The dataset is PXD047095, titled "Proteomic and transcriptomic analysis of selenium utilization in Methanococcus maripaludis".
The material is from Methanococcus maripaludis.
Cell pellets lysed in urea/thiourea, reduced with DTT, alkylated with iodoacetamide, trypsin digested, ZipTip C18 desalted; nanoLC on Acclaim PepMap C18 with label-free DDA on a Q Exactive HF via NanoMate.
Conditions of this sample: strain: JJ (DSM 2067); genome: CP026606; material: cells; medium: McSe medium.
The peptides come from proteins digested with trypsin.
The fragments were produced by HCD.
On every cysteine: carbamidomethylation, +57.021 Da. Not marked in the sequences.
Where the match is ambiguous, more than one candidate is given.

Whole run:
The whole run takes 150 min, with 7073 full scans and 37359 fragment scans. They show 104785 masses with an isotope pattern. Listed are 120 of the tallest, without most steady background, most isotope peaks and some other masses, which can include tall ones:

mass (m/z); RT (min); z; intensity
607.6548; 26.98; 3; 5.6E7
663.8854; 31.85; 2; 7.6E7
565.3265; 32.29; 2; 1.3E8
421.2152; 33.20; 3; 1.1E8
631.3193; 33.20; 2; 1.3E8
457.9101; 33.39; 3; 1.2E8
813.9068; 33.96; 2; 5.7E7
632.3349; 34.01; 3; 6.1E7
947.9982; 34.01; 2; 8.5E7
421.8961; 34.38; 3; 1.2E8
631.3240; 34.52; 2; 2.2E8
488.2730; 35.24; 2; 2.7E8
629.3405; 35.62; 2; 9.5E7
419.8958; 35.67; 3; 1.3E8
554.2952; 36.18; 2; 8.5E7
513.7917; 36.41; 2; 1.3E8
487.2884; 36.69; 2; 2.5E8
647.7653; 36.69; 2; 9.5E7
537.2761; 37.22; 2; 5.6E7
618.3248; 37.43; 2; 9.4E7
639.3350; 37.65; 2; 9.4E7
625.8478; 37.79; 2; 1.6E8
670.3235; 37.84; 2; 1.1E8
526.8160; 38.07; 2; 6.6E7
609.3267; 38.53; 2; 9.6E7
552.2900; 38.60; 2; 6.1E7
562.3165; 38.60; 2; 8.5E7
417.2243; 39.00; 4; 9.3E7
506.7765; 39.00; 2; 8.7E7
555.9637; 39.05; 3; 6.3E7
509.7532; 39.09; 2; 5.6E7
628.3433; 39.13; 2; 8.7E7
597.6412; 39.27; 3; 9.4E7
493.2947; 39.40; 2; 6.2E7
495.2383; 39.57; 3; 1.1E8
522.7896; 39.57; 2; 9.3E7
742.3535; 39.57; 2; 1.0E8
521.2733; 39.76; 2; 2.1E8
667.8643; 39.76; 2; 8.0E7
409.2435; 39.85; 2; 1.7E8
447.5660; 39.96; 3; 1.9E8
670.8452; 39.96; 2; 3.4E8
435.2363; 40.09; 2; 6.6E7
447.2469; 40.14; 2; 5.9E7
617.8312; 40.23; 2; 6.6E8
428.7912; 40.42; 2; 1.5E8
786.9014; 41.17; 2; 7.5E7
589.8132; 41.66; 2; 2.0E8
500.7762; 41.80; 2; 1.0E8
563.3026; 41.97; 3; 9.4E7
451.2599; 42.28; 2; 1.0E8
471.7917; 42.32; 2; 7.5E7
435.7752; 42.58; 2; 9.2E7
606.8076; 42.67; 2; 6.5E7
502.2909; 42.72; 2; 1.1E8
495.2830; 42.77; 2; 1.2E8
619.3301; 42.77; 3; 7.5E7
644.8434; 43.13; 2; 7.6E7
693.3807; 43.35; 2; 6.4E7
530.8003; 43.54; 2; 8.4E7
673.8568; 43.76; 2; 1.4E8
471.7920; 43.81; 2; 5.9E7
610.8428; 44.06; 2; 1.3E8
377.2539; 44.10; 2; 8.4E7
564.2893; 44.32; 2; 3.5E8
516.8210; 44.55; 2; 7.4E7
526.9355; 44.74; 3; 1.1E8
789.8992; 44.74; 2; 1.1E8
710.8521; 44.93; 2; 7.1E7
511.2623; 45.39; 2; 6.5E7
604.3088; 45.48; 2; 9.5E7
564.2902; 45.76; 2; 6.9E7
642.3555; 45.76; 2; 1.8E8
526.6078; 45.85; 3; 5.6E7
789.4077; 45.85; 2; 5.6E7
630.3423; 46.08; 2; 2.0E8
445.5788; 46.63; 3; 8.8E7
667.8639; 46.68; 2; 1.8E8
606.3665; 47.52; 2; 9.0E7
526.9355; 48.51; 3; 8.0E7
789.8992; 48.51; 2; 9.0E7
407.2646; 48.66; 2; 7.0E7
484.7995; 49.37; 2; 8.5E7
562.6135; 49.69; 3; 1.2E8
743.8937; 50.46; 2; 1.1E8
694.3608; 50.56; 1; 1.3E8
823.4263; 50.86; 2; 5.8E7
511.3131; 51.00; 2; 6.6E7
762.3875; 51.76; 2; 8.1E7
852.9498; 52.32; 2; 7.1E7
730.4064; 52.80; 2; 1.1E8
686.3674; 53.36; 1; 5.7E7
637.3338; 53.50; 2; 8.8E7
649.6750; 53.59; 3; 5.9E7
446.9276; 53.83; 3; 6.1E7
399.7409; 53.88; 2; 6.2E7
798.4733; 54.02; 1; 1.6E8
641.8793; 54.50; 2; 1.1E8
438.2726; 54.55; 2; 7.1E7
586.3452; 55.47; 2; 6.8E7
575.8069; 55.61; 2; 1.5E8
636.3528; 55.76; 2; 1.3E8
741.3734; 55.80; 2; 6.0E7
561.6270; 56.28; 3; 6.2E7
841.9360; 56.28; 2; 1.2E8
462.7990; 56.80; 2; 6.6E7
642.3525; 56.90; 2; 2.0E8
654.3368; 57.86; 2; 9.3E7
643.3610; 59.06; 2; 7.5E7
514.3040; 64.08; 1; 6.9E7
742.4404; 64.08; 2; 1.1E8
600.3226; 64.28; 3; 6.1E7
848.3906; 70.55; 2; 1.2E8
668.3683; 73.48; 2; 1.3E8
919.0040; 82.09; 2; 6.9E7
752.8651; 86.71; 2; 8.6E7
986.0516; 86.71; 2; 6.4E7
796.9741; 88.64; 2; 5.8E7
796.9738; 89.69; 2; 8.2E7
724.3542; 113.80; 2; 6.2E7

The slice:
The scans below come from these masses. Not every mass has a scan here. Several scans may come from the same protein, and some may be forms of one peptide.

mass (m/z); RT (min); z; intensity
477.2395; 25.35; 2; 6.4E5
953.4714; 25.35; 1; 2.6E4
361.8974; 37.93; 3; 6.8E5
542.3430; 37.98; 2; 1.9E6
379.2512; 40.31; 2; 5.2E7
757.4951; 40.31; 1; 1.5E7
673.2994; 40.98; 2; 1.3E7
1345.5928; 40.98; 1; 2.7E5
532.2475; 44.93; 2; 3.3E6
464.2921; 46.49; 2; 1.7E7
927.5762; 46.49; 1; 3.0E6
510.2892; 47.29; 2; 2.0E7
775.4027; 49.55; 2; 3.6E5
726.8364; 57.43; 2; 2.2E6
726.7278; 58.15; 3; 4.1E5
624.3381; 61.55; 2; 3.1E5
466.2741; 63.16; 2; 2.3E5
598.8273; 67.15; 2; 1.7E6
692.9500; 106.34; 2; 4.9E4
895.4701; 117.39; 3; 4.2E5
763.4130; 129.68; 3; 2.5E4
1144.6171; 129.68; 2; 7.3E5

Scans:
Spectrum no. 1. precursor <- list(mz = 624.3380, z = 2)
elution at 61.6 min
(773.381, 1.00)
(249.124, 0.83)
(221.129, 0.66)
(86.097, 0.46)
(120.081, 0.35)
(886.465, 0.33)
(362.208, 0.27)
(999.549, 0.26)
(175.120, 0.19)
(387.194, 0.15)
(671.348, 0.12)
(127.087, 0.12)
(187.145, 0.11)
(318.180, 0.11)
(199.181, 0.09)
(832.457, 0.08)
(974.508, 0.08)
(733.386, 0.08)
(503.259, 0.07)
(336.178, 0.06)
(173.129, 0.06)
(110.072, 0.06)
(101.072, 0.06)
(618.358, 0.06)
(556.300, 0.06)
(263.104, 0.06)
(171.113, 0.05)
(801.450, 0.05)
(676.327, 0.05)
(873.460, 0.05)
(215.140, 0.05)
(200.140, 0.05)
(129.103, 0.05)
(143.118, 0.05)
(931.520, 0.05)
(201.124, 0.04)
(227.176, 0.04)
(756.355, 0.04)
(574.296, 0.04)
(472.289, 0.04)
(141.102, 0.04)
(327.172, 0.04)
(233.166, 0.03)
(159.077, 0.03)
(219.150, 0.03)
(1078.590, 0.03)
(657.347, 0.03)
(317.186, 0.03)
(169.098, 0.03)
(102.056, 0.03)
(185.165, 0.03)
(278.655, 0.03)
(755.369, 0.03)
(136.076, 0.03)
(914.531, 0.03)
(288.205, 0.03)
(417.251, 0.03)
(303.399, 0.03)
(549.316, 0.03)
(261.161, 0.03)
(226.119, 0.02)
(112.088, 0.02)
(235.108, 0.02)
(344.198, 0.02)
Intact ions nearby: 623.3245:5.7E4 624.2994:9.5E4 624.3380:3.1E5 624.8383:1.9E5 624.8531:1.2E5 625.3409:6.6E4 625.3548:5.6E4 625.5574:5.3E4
Explained peaks: 773.381: y6, 249.124: b2, 221.129: a2, 86.097: imm(L/I), 120.081: imm(F), 886.465: y7, 362.208: b3, 999.549: y8, 175.120: y1, 387.194: y6++, 318.180: y2, 199.181: internal IL-CO, 101.072: imm(Q), 801.450: b7, 676.327: y5, 227.176: internal IL, 756.355: y6-NH3, 233.166: internal FI-CO, 102.056: imm(E), 755.369: y6-H2O, 261.161: internal FI, 112.088: imm(R-NH3), 344.198: b3-H2O
Peptide: TFILPTQEE[+14.0157]R
Confidence: good
Also possible: TFILPTQE[+14.0157]ER, speculative
Too few site-determining ions to place the modification firmly.
Protein: Amidophosphoribosyltransferase (purF, A0A7J9PQM1)

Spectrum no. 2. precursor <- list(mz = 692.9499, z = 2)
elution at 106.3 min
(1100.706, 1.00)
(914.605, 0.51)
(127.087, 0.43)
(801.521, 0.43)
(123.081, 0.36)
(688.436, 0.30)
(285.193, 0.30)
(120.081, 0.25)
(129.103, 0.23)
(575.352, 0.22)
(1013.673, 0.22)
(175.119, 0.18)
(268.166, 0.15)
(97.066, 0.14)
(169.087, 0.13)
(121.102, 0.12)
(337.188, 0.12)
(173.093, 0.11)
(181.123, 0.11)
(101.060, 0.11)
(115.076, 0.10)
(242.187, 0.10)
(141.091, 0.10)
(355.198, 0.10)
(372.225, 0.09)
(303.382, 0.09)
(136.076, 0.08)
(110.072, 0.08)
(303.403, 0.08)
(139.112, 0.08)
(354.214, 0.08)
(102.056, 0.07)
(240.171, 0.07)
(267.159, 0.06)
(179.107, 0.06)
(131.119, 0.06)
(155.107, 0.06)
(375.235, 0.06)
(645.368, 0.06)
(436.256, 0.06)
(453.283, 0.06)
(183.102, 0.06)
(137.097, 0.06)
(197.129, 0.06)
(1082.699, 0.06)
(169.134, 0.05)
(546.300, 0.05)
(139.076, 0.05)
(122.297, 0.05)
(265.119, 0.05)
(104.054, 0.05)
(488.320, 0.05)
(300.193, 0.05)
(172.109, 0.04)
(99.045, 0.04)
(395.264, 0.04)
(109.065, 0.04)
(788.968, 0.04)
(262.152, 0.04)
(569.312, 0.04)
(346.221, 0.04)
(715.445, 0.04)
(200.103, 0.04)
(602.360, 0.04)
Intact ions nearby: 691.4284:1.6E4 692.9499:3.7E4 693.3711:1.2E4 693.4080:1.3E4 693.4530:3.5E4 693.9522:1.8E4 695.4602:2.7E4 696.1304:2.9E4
Explained peaks: 1100.706: y10, 914.605: y8, 801.521: y7, 688.436: y6, 285.193: b2, 575.352: y5, 1013.673: y9, 175.119: y1, 268.166: b2-NH3, 355.198: b3-NH3, 372.225: b3, 354.214: b3-H2O, 375.235: y3, 453.283: b4-H2O, 1082.699: y10-H2O, 488.320: y4, 300.193: internal SVI, 262.152: y2
Peptide: LK[+43.0058]SVILLSLISR
Confidence: good
Protein: Uncharacterized protein (HNP96_000942, A0A2L1CB38)

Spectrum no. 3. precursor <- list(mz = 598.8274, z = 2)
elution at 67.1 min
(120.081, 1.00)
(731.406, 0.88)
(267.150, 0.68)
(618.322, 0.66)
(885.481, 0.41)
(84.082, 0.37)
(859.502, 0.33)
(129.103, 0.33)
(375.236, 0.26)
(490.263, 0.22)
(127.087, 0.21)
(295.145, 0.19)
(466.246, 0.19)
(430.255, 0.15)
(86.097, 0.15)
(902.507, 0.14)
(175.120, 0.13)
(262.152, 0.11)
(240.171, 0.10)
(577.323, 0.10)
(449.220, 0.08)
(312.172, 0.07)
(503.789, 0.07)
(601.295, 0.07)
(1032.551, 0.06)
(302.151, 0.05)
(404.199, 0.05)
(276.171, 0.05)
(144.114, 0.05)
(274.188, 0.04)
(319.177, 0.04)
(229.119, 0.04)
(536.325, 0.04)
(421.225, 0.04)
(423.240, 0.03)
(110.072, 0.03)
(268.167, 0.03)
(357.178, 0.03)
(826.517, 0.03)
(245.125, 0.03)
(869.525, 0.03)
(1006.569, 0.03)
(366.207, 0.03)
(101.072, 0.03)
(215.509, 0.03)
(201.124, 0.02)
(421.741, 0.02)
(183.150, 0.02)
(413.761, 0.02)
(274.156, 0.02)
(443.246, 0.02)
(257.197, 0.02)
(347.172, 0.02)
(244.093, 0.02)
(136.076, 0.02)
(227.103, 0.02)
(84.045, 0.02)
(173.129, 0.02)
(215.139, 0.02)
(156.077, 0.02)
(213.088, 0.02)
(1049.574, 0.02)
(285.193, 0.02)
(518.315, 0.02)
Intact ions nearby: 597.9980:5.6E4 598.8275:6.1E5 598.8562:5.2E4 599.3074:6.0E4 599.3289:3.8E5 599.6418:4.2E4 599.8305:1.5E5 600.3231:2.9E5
Explained peaks: 120.081: imm(F), 731.406: y6, 267.150: a2, 618.322: y5, 885.481: y7-NH3, 375.236: y3, 490.263: y4, 295.145: b2, 466.246: b3, 86.097: imm(L/I), 902.507: y7, 175.120: y1, 262.152: y2, 449.220: b3-NH3, 601.295: y5-NH3, 1032.551: y8-NH3, 319.177: internal FK[+43.0058], 229.119: internal DI, 357.178: internal IQD, 245.125: y2-NH3, 366.207: y6++, 101.072: imm(Q), 201.124: internal IS, 443.246: y7-NH3++, 257.197: internal K[+43.0058]I-CO, 244.093: internal QD, 84.045: imm(Q-NH3), 173.129: internal IS-CO, 1049.574: y8, 285.193: internal K[+43.0058]I
Peptide: FFK[+43.0058]IQDISR
Confidence: fair
Also possible: FFK[+43.0058]LQDISR, speculative
I/L variants: identical fragment masses.
Protein: Uncharacterized protein (HNP96_000942, A0A2L1CB38)

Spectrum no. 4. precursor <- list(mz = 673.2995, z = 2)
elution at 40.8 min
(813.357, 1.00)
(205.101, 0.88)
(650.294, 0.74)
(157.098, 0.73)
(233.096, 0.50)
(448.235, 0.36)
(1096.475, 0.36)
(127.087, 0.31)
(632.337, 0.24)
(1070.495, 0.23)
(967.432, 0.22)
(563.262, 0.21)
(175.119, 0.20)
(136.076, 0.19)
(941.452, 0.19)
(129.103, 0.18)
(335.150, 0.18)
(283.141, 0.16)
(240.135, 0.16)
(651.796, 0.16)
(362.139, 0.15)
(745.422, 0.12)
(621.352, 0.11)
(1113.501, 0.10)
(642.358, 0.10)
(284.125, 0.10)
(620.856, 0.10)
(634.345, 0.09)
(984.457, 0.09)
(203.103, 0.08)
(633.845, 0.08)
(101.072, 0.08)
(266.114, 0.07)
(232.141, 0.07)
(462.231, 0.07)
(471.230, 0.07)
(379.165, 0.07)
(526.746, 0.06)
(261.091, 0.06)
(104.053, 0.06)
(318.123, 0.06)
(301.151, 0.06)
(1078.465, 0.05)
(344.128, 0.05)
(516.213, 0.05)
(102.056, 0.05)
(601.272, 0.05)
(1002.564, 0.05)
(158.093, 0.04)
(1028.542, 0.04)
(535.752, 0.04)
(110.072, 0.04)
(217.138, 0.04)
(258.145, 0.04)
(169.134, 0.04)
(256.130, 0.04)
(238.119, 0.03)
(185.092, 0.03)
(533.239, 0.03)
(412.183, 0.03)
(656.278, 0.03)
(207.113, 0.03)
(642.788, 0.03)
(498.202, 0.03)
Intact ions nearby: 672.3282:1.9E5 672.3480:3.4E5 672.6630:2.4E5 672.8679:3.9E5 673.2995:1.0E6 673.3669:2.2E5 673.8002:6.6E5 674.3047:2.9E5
Explained peaks: 813.357: y6, 205.101: a2, 650.294: y5, 233.096: b2, 448.235: y3, 1096.475: y8-NH3, 967.432: y7-NH3, 563.262: y4, 175.119: y1, 136.076: imm(Y), 335.150: y2, 283.141: internal EK[+43.0058]-H2O, 362.139: b3, 1113.501: y8, 984.457: y7, 261.091: internal ME, 104.053: imm(M), 318.123: y2-NH3, 301.151: internal EK[+43.0058], 344.128: b3-H2O, 516.213: b4-NH3, 102.056: imm(E), 158.093: y1-NH3, 533.239: b4
Peptide: TMEK[+43.0058]YSDICR
Confidence: good
Protein: Replication factor C small subunit (rfcS, Q6M044)

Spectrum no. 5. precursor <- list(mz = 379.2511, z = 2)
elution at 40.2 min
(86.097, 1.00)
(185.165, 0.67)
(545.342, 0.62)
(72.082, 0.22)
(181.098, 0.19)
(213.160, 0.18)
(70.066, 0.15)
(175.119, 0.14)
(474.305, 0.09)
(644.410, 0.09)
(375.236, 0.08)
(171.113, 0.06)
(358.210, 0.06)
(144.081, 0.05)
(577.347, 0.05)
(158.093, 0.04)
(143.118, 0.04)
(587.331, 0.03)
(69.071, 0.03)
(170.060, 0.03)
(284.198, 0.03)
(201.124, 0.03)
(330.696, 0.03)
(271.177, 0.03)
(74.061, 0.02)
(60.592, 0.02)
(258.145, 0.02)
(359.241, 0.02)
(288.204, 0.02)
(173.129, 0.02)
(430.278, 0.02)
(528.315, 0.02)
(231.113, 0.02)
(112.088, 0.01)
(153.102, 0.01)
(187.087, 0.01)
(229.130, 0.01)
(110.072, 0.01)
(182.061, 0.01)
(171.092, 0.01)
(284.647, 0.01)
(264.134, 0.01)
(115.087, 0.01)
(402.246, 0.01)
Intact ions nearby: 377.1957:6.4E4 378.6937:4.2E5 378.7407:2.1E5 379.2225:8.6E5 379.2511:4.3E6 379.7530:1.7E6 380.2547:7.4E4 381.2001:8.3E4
Explained peaks: 86.097: imm(L/I), 185.165: a2, 545.342: y5, 72.082: imm(V), 213.160: b2, 175.119: y1, 474.305: y4, 644.410: y6, 375.236: y3, 171.113: internal VA, 358.210: y3-NH3, 158.093: y1-NH3, 143.118: internal VA-CO, 284.198: b3, 201.124: internal SL, 271.177: y2-NH3, 258.145: internal AVS, 288.204: y2, 173.129: internal SL-CO, 528.315: y5-NH3, 112.088: imm(R-NH3)
Peptide: IVAVSLR
Confidence: firm
Protein: DNA-directed RNA polymerase subunit Rpo7 (rpo7, A0A7J9PSI8)

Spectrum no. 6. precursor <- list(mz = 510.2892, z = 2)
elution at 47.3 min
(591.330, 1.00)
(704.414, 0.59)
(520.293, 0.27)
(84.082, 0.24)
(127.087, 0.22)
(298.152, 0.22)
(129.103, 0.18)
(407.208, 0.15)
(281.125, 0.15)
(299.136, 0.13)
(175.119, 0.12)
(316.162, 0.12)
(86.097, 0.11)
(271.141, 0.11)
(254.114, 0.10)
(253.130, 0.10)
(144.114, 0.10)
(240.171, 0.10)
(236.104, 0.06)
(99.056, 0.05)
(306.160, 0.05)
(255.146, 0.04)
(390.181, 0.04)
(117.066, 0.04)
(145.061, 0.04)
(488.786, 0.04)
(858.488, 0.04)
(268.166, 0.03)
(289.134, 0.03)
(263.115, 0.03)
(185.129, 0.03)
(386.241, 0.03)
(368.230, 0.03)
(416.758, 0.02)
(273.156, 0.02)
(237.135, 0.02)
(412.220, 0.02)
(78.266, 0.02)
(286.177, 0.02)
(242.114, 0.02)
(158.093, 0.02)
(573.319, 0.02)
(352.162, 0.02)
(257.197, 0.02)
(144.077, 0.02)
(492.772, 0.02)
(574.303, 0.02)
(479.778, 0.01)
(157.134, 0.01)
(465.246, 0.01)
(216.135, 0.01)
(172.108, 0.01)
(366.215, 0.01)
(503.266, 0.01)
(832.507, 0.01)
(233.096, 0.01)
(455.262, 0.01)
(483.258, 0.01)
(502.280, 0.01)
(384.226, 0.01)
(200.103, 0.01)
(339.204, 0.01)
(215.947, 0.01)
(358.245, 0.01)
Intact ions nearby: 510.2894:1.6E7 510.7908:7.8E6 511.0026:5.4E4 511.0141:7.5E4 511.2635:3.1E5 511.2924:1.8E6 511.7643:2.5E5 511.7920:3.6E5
Explained peaks: 591.330: y5, 704.414: y6, 520.293: y4, 298.152: b3-H2O, 407.208: y3, 299.136: b3-NH3, 175.119: y1, 316.162: b3, 86.097: imm(L/I), 306.160: y2, 390.181: y3-NH3, 117.066: a2, 145.061: b2, 858.488: y7-NH3, 268.166: internal ALT-H2O, 289.134: y2-NH3, 185.129: internal IA, 412.220: b4-NH3, 286.177: internal ALT, 158.093: y1-NH3, 573.319: y5-H2O, 574.303: y5-NH3, 157.134: internal IA-CO, 503.266: y4-NH3, 233.096: internal TM, 483.258: b5-NH3, 502.280: y4-H2O
Peptide: GSK[+43.0058]IALTMR
Confidence: fair
Also possible: [+43.0058]-GSKIALTMR, speculative
Too few site-determining ions to place the modification firmly.
Protein: DNA-directed RNA polymerase subunit Rpo7 (rpo7, A0A7J9PSI8)

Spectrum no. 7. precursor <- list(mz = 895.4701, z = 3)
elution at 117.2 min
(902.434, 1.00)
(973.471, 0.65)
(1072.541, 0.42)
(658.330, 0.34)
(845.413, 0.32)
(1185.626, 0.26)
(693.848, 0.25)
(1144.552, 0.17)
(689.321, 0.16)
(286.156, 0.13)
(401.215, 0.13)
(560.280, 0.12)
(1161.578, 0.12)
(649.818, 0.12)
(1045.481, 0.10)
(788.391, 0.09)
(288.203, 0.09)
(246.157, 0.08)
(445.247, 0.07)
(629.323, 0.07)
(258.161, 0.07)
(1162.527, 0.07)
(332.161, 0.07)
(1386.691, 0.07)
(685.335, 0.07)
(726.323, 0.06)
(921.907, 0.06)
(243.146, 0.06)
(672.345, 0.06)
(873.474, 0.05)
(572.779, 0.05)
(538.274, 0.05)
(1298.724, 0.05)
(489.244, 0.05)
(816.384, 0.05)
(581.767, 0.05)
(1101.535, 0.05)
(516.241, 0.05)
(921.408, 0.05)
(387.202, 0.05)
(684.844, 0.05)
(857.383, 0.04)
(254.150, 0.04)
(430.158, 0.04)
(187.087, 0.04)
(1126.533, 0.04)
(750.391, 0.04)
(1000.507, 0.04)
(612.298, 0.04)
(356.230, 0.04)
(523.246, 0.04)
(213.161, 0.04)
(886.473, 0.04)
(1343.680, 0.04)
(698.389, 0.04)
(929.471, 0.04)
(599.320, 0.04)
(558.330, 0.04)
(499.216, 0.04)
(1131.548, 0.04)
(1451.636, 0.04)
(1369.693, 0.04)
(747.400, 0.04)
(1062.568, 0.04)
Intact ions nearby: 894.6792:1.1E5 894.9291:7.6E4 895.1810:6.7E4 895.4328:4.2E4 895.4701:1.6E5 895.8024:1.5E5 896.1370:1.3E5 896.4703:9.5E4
Explained peaks: 1185.626: y11, 693.848: b13++, 1144.552: b11, 1045.481: b10, 629.323: b12++, 1386.691: b13, 685.335: b13-NH3++, 672.345: y6, 572.779: b11++, 387.202: y7++, 684.844: b13-H2O++, 1126.533: b11-H2O, 750.391: b14++, 1000.507: y9, 523.246: b10++, 886.473: y8, 1369.693: b13-NH3
Peptide: GMNSE[+14.0157]GIVDKVIELANNLTGEPIEK
Confidence: speculative
Also possible: GMNSEGIVDK[+14.0157]VIELANNLTGEPIEK, speculative; GMNSEGIVD[+14.0157]KVIELANNLTGEPIEK, speculative
Too few site-determining ions to place the modification firmly.
Protein: ABC-type lipoprotein export system ATPase subunit (HNP93_001625, A0A7J9P7X3), if the peptide is right

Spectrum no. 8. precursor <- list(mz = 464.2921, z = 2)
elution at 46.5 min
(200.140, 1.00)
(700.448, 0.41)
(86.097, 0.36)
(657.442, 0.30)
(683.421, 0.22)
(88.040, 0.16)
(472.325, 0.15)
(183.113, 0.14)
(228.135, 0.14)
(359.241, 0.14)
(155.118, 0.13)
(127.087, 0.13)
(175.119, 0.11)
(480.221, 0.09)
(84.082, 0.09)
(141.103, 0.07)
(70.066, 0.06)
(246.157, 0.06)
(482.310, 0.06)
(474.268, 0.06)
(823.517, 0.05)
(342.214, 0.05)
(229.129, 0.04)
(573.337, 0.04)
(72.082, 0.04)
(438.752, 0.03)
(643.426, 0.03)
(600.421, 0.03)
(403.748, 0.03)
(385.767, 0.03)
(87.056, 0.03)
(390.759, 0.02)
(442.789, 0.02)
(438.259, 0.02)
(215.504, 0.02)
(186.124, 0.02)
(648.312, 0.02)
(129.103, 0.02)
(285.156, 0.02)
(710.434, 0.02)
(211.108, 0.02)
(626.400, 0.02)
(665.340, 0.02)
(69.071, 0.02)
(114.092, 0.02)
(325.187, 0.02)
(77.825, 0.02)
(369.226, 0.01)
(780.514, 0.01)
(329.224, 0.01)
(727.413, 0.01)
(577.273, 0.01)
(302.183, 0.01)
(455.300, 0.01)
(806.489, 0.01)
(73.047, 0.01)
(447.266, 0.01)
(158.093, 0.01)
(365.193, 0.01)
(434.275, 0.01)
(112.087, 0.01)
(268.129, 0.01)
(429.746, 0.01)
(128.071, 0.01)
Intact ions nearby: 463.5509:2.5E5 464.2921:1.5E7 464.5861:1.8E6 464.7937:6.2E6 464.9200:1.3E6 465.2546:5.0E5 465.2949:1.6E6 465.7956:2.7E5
Explained peaks: 200.140: a2, 700.448: y6, 86.097: imm(L/I), 683.421: y6-NH3, 472.325: y4, 228.135: b2, 359.241: y3, 175.119: y1, 246.157: y2, 342.214: y3-NH3, 229.129: y2-NH3, 643.426: y5, 87.056: a1, 285.156: b3, 211.108: b2-NH3, 626.400: y5-NH3, 455.300: y4-NH3, 158.093: y1-NH3, 112.087: imm(R-NH3), 268.129: b3-NH3
Peptide: NIGK[+43.0058]ILAR
Confidence: good
Protein: Amidophosphoribosyltransferase (purF, A0A7J9PQM1)

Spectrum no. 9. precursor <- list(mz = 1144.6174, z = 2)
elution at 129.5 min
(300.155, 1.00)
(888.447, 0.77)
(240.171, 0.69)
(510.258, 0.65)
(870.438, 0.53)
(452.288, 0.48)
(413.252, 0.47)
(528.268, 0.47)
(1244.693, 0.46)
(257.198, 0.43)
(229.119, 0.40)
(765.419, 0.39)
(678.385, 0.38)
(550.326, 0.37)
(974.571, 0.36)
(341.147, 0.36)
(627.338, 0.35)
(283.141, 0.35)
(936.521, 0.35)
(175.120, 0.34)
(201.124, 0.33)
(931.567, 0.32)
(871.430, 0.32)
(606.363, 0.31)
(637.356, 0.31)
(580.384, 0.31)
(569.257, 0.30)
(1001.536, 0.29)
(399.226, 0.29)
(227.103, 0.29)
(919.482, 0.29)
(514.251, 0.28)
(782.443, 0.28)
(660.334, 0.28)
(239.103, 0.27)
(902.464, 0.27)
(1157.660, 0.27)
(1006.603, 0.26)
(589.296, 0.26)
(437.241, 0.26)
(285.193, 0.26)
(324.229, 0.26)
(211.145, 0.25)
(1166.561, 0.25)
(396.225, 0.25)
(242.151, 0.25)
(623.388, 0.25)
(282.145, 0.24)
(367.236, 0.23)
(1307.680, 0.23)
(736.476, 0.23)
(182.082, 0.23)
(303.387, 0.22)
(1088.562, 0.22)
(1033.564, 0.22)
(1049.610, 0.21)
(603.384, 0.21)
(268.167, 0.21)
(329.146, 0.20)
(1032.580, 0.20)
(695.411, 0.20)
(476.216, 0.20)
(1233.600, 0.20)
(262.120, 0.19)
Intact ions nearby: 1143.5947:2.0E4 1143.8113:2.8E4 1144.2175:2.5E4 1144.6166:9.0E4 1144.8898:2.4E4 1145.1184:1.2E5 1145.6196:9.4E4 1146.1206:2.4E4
Explained peaks: 300.155: b3, 888.447: b8, 510.258: b5-H2O, 870.438: b8-H2O, 452.288: internal PLLQ, 413.252: internal LQK[+43.0058], 528.268: b5, 229.119: b2, 765.419: y13-H2O++, 678.385: internal PEPLLQ, 550.326: internal PEPLL, 974.571: y8, 627.338: b6, 201.124: a2, 871.430: b8-NH3, 1001.536: b9, 399.226: internal VALD, 239.103: y2, 437.241: internal PEPL, 324.229: internal PLL, 623.388: internal PLLQK[+43.0058], 282.145: b3-H2O, 736.476: internal PLLQK[+43.0058]L, 182.082: y1, 1088.562: b10, 329.146: internal DVN, 476.216: internal DVNF
Peptide: EVALDVNFISPEPLLQK[+43.0058]LGY
Confidence: good
Protein: H(2)/formate:CoB-CoM heterodisulfide,ferredoxin reductase subunit B2 (hdrB2, Q6LYD8)

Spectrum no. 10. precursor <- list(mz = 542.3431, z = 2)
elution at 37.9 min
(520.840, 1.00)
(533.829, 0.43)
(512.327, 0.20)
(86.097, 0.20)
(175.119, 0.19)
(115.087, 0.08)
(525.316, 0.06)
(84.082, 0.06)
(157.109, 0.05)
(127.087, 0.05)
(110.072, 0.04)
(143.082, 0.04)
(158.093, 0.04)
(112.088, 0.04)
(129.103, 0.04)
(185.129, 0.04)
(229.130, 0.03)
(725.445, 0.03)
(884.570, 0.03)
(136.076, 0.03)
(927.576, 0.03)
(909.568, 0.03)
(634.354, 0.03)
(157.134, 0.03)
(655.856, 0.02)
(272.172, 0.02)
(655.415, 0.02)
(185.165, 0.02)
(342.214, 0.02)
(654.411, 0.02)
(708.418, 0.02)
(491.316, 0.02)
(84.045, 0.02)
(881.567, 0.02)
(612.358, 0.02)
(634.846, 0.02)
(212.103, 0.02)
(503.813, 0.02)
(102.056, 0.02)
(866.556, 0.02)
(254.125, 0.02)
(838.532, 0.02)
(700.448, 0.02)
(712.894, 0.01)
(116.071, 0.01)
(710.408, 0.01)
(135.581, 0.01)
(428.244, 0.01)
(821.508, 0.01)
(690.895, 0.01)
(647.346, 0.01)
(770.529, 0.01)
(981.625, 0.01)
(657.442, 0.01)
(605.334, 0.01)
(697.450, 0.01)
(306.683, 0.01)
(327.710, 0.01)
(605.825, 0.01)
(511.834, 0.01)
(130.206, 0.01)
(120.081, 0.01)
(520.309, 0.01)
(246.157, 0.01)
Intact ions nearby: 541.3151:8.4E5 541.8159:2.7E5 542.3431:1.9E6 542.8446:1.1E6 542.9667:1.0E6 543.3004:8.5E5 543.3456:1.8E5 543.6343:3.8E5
Compared with scan 8, this peptide measures about 156.10 Da heavier. Shared peaks include that scan's y1, y2 and y6.
Explained peaks: 533.829: precursor-NH3++, 86.097: imm(L/I), 175.119: y1, 157.109: y1-H2O, 158.093: y1-NH3, 112.088: imm(R-NH3), 229.130: y2-NH3, 725.445: b6, 927.576: y8, 909.568: b8, 342.214: y3-NH3, 708.418: b6-NH3, 881.567: a8, 612.358: b5, 254.125: b2-NH3, 838.532: b7, 700.448: y6, 821.508: b7-NH3, 697.450: a6, 306.683: b5++, 246.157: y2
Peptide: RNIGK[+43.0058]ILAR
Confidence: good
Protein: Amidophosphoribosyltransferase (purF, A0A7J9PQM1)

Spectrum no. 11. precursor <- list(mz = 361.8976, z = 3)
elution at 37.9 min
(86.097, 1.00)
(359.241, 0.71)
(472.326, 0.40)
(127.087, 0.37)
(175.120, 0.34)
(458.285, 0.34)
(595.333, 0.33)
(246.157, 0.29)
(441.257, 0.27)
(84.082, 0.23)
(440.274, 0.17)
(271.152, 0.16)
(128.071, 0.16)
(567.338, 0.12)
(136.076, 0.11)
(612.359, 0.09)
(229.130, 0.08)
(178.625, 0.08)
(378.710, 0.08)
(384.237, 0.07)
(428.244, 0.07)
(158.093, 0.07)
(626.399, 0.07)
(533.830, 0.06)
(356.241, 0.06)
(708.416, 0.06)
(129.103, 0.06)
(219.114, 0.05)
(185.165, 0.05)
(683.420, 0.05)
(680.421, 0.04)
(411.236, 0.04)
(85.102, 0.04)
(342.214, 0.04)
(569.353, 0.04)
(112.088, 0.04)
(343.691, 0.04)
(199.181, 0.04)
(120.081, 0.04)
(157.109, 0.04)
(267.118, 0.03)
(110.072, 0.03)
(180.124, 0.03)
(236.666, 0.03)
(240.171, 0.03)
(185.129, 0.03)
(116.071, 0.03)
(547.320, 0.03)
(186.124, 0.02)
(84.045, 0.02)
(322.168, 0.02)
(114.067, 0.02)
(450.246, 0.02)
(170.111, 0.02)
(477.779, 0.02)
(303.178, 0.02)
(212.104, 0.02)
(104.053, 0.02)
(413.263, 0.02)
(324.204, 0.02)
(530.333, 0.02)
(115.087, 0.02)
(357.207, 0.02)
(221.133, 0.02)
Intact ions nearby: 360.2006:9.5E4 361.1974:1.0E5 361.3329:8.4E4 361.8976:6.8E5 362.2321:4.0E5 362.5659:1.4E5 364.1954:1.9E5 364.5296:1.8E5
Same neutral mass as scan 10, in a different charge state and at about the same time. Shared peaks include that scan's b5, y1 and y2.
Explained peaks: 86.097: imm(L/I), 359.241: y3, 472.326: y4, 175.120: y1, 595.333: b5-NH3, 246.157: y2, 441.257: b4, 271.152: b2, 612.359: b5, 229.130: y2-NH3, 384.237: b3, 158.093: y1-NH3, 626.399: y5-NH3, 356.241: a3, 708.416: b6-NH3, 683.420: y6-NH3, 342.214: y3-NH3, 112.088: imm(R-NH3), 157.109: y1-H2O, 180.124: y3++, 236.666: y4++, 185.129: internal LA, 413.263: a4, 221.133: b4++
Peptide: RNIGK[+43.0058]ILAR
Confidence: good
Protein: Amidophosphoribosyltransferase (purF, A0A7J9PQM1)

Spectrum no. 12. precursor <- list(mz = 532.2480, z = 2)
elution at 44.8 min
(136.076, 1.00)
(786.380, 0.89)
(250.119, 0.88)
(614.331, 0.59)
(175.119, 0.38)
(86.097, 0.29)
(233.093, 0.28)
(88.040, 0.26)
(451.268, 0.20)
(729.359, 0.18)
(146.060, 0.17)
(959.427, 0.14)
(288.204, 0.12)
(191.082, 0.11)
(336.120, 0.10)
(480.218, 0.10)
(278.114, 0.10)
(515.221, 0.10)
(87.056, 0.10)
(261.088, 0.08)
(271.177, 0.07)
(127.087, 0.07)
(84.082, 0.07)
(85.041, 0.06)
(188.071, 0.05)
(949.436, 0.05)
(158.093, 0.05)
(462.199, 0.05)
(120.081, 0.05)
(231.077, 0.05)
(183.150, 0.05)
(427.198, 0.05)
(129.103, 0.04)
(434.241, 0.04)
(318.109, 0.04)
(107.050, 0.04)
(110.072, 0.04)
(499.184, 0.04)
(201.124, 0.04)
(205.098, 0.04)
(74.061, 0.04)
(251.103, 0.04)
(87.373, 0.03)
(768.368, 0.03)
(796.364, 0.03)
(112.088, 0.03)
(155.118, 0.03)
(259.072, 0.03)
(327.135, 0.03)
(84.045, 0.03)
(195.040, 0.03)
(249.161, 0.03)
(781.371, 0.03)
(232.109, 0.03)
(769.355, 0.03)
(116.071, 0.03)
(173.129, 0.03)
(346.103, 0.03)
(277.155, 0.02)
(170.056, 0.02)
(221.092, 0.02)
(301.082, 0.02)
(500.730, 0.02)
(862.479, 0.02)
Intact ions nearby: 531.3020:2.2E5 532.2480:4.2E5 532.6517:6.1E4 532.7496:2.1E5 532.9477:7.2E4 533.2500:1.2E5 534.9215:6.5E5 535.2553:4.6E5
Explained peaks: 136.076: imm(Y), 786.380: y6, 250.119: a2, 614.331: y4, 175.119: y1, 86.097: imm(L/I), 88.040: imm(D), 451.268: y3, 729.359: y5, 288.204: y2, 336.120: internal YGD, 278.114: b2, 87.056: a1, 261.088: b2-NH3, 271.177: y2-NH3, 949.436: y7, 158.093: y1-NH3, 434.241: y3-NH3, 318.109: b3-NH3, 499.184: internal YGDY, 768.368: y6-H2O, 112.088: imm(R-NH3), 327.135: internal YY, 249.161: internal YI-CO, 769.355: y6-NH3, 277.155: internal YI, 221.092: internal YG
Peptide: NYGDYYIR
Confidence: firm
Protein: Phytoene dehydrogenase-like protein (HNP85_001582, A0A8T4CNF2)

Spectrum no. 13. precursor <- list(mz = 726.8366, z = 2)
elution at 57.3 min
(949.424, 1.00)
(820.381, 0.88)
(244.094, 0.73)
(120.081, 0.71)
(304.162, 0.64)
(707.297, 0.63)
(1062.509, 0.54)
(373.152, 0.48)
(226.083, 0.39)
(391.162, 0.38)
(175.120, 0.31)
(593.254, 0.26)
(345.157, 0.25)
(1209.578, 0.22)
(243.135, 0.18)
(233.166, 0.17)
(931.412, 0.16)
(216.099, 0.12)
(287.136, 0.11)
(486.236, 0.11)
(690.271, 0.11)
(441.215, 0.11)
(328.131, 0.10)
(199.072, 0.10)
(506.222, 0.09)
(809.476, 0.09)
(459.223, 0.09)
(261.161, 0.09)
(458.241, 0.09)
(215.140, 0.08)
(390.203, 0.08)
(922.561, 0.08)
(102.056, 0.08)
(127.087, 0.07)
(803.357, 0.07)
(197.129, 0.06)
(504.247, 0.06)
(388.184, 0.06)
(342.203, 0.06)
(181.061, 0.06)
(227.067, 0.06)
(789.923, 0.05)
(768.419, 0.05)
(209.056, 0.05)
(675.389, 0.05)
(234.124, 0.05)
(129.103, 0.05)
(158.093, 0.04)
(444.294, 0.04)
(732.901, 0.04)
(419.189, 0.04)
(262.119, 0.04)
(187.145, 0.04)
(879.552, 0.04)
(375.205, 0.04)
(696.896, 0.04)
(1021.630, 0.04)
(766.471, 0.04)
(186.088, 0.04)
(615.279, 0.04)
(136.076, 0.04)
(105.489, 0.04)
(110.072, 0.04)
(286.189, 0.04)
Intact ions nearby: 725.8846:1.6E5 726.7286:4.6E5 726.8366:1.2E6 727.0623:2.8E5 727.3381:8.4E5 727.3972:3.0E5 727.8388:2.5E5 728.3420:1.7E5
Explained peaks: 949.424: y8, 820.381: y7, 244.094: b2, 120.081: imm(F), 304.162: y2, 707.297: y6, 1062.509: y9, 373.152: b3-H2O, 226.083: b2-H2O, 391.162: b3, 175.120: y1, 593.254: y5, 1209.578: y10, 243.135: internal LE, 233.166: internal FL-CO, 931.412: y8-H2O, 216.099: a2, 287.136: y2-NH3, 486.236: b4-H2O, 690.271: y6-NH3, 506.222: y4, 261.161: internal FL, 215.140: internal LE-CO, 390.203: internal FLE, 102.056: a1, 803.357: y7-NH3, 504.247: b4, 227.067: b2-NH3, 234.124: internal NF-CO, 158.093: y1-NH3, 419.189: y3, 262.119: internal NF, 375.205: internal NFL, 615.279: b5-H2O
Peptide: ENFLELNSSDER
Confidence: firm
Protein: Replication factor C small subunit (rfcS, Q6M044)

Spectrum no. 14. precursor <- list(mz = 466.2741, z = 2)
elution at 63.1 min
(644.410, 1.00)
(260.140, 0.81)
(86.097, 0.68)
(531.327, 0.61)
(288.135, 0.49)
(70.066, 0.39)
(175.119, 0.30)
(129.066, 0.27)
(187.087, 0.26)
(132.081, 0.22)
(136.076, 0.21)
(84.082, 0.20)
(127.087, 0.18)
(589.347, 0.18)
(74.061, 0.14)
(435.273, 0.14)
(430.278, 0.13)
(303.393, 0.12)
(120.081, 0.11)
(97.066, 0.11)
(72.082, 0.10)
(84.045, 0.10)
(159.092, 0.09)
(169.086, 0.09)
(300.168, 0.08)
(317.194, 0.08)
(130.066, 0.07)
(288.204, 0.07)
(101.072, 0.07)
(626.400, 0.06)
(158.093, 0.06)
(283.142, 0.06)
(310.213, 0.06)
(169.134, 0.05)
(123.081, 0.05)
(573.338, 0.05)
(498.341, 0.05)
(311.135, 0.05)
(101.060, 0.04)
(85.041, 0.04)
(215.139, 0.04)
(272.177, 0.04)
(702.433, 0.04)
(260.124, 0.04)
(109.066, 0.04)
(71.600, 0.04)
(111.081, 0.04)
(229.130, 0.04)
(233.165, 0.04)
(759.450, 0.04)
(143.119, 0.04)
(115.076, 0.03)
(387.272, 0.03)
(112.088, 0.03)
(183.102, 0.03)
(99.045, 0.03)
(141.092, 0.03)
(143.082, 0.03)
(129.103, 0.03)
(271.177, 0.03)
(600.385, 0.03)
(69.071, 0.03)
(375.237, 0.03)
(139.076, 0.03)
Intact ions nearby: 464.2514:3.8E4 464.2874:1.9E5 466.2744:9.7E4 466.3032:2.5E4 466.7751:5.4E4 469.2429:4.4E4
Explained peaks: 644.410: y6, 260.140: a2, 86.097: imm(L/I), 531.327: y5, 288.135: b2, 175.119: y1, 74.061: a1, 430.278: y4, 159.092: imm(W), 300.168: y3-NH3, 317.194: y3, 626.400: y6-H2O, 158.093: y1-NH3, 215.139: internal LT, 229.130: y2-NH3, 112.088: imm(R-NH3), 143.082: internal AA
Peptide: TWLTLAAR
Confidence: fair
Also possible: TWLTIAAR, speculative
I/L variants: identical fragment masses.
Protein: H(2)/formate:CoB-CoM heterodisulfide,ferredoxin reductase subunit B2 (hdrB2, Q6LYD8) (or a close relative)

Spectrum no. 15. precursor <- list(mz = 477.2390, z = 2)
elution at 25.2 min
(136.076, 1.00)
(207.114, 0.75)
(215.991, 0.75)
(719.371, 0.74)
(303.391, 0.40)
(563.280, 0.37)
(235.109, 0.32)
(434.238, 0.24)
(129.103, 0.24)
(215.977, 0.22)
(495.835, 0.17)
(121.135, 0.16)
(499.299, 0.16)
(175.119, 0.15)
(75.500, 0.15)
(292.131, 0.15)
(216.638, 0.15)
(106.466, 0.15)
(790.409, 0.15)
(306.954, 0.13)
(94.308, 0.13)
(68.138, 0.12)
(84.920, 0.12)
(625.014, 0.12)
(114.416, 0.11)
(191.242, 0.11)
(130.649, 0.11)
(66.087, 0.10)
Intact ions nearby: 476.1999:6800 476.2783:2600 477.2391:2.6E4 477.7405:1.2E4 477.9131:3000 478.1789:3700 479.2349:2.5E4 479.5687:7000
Explained peaks: 136.076: imm(Y), 207.114: a2, 719.371: y7, 563.280: y5, 235.109: b2, 434.238: y4, 175.119: y1, 292.131: b3, 790.409: y8
Peptide: YAGVESATR
Confidence: firm
Protein: H(2)/formate:CoB-CoM heterodisulfide,ferredoxin reductase subunit B2 (hdrB2, Q6LYD8)

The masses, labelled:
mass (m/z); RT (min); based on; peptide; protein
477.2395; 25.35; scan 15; YAGVESATR; hdrB2
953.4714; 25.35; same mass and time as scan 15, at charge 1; YAGVESATR; hdrB2
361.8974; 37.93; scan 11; RNIGK[+43.0058]ILAR; purF
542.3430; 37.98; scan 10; RNIGK[+43.0058]ILAR; purF
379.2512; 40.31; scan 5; IVAVSLR; rpo7
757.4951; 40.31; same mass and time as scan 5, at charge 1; IVAVSLR; rpo7
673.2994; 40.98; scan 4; TMEK[+43.0058]YSDICR; rfcS
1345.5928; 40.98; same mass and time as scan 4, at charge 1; TMEK[+43.0058]YSDICR; rfcS
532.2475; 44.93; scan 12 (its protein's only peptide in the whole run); NYGDYYIR; Phytoene dehydrogenase-like protein (A0A8T4CNF2) (rests on one peptide)
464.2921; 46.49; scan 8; NIGK[+43.0058]ILAR; purF
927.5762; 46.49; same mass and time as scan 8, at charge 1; NIGK[+43.0058]ILAR; purF
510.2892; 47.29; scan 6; GSK[+43.0058]IALTMR (site uncertain); rpo7
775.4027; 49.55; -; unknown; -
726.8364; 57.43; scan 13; ENFLELNSSDER; rfcS
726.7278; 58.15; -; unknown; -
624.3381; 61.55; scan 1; TFILPTQEE[+14.0157]R (site uncertain); purF
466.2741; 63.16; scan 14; TWLTLAAR (I or L uncertain); hdrB2 (or a close relative)
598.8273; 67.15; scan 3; FFK[+43.0058]IQDISR (I or L uncertain); Uncharacterized protein (A0A2L1CB38)
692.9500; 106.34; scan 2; LK[+43.0058]SVILLSLISR; Uncharacterized protein (A0A2L1CB38)
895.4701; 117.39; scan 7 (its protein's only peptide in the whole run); GMNSE[+14.0157]GIVDKVIELANNLTGEPIEK (only a guess); ABC-type lipoprotein export system ATPase subunit (A0A7J9P7X3), if the peptide is right (rests on one peptide)
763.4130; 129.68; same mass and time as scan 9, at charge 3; EVALDVNFISPEPLLQK[+43.0058]LGY; hdrB2
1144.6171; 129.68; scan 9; EVALDVNFISPEPLLQK[+43.0058]LGY; hdrB2

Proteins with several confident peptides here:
- Scans 1, 8, 10 and 11: 3 peptides of Amidophosphoribosyltransferase (purF, A0A7J9PQM1). These scans cover residues 265-273 and 317-326 of its 459 residues.
- Scans 2 and 3: 2 peptides of Uncharacterized protein (HNP96_000942, A0A2L1CB38). These scans cover residues 132-143 and 983-991 of its 1027 residues.
- Scans 4 and 13: 2 peptides of Replication factor C small subunit (rfcS, Q6M044). These scans cover residues 67-78 and 123-132 of its 315 residues.
- Scans 5 and 6: 2 peptides of DNA-directed RNA polymerase subunit Rpo7 (rpo7, A0A7J9PSI8). These scans cover residues 146-152 and 158-166 of its 187 residues.
- Scans 9, 14 and 15: 3 peptides of H(2)/formate:CoB-CoM heterodisulfide,ferredoxin reductase subunit B2 (hdrB2, Q6LYD8). These scans cover residues 15-23, 55-62 and 274-293 of its 293 residues. 1 of the peptides could also come from a close relative.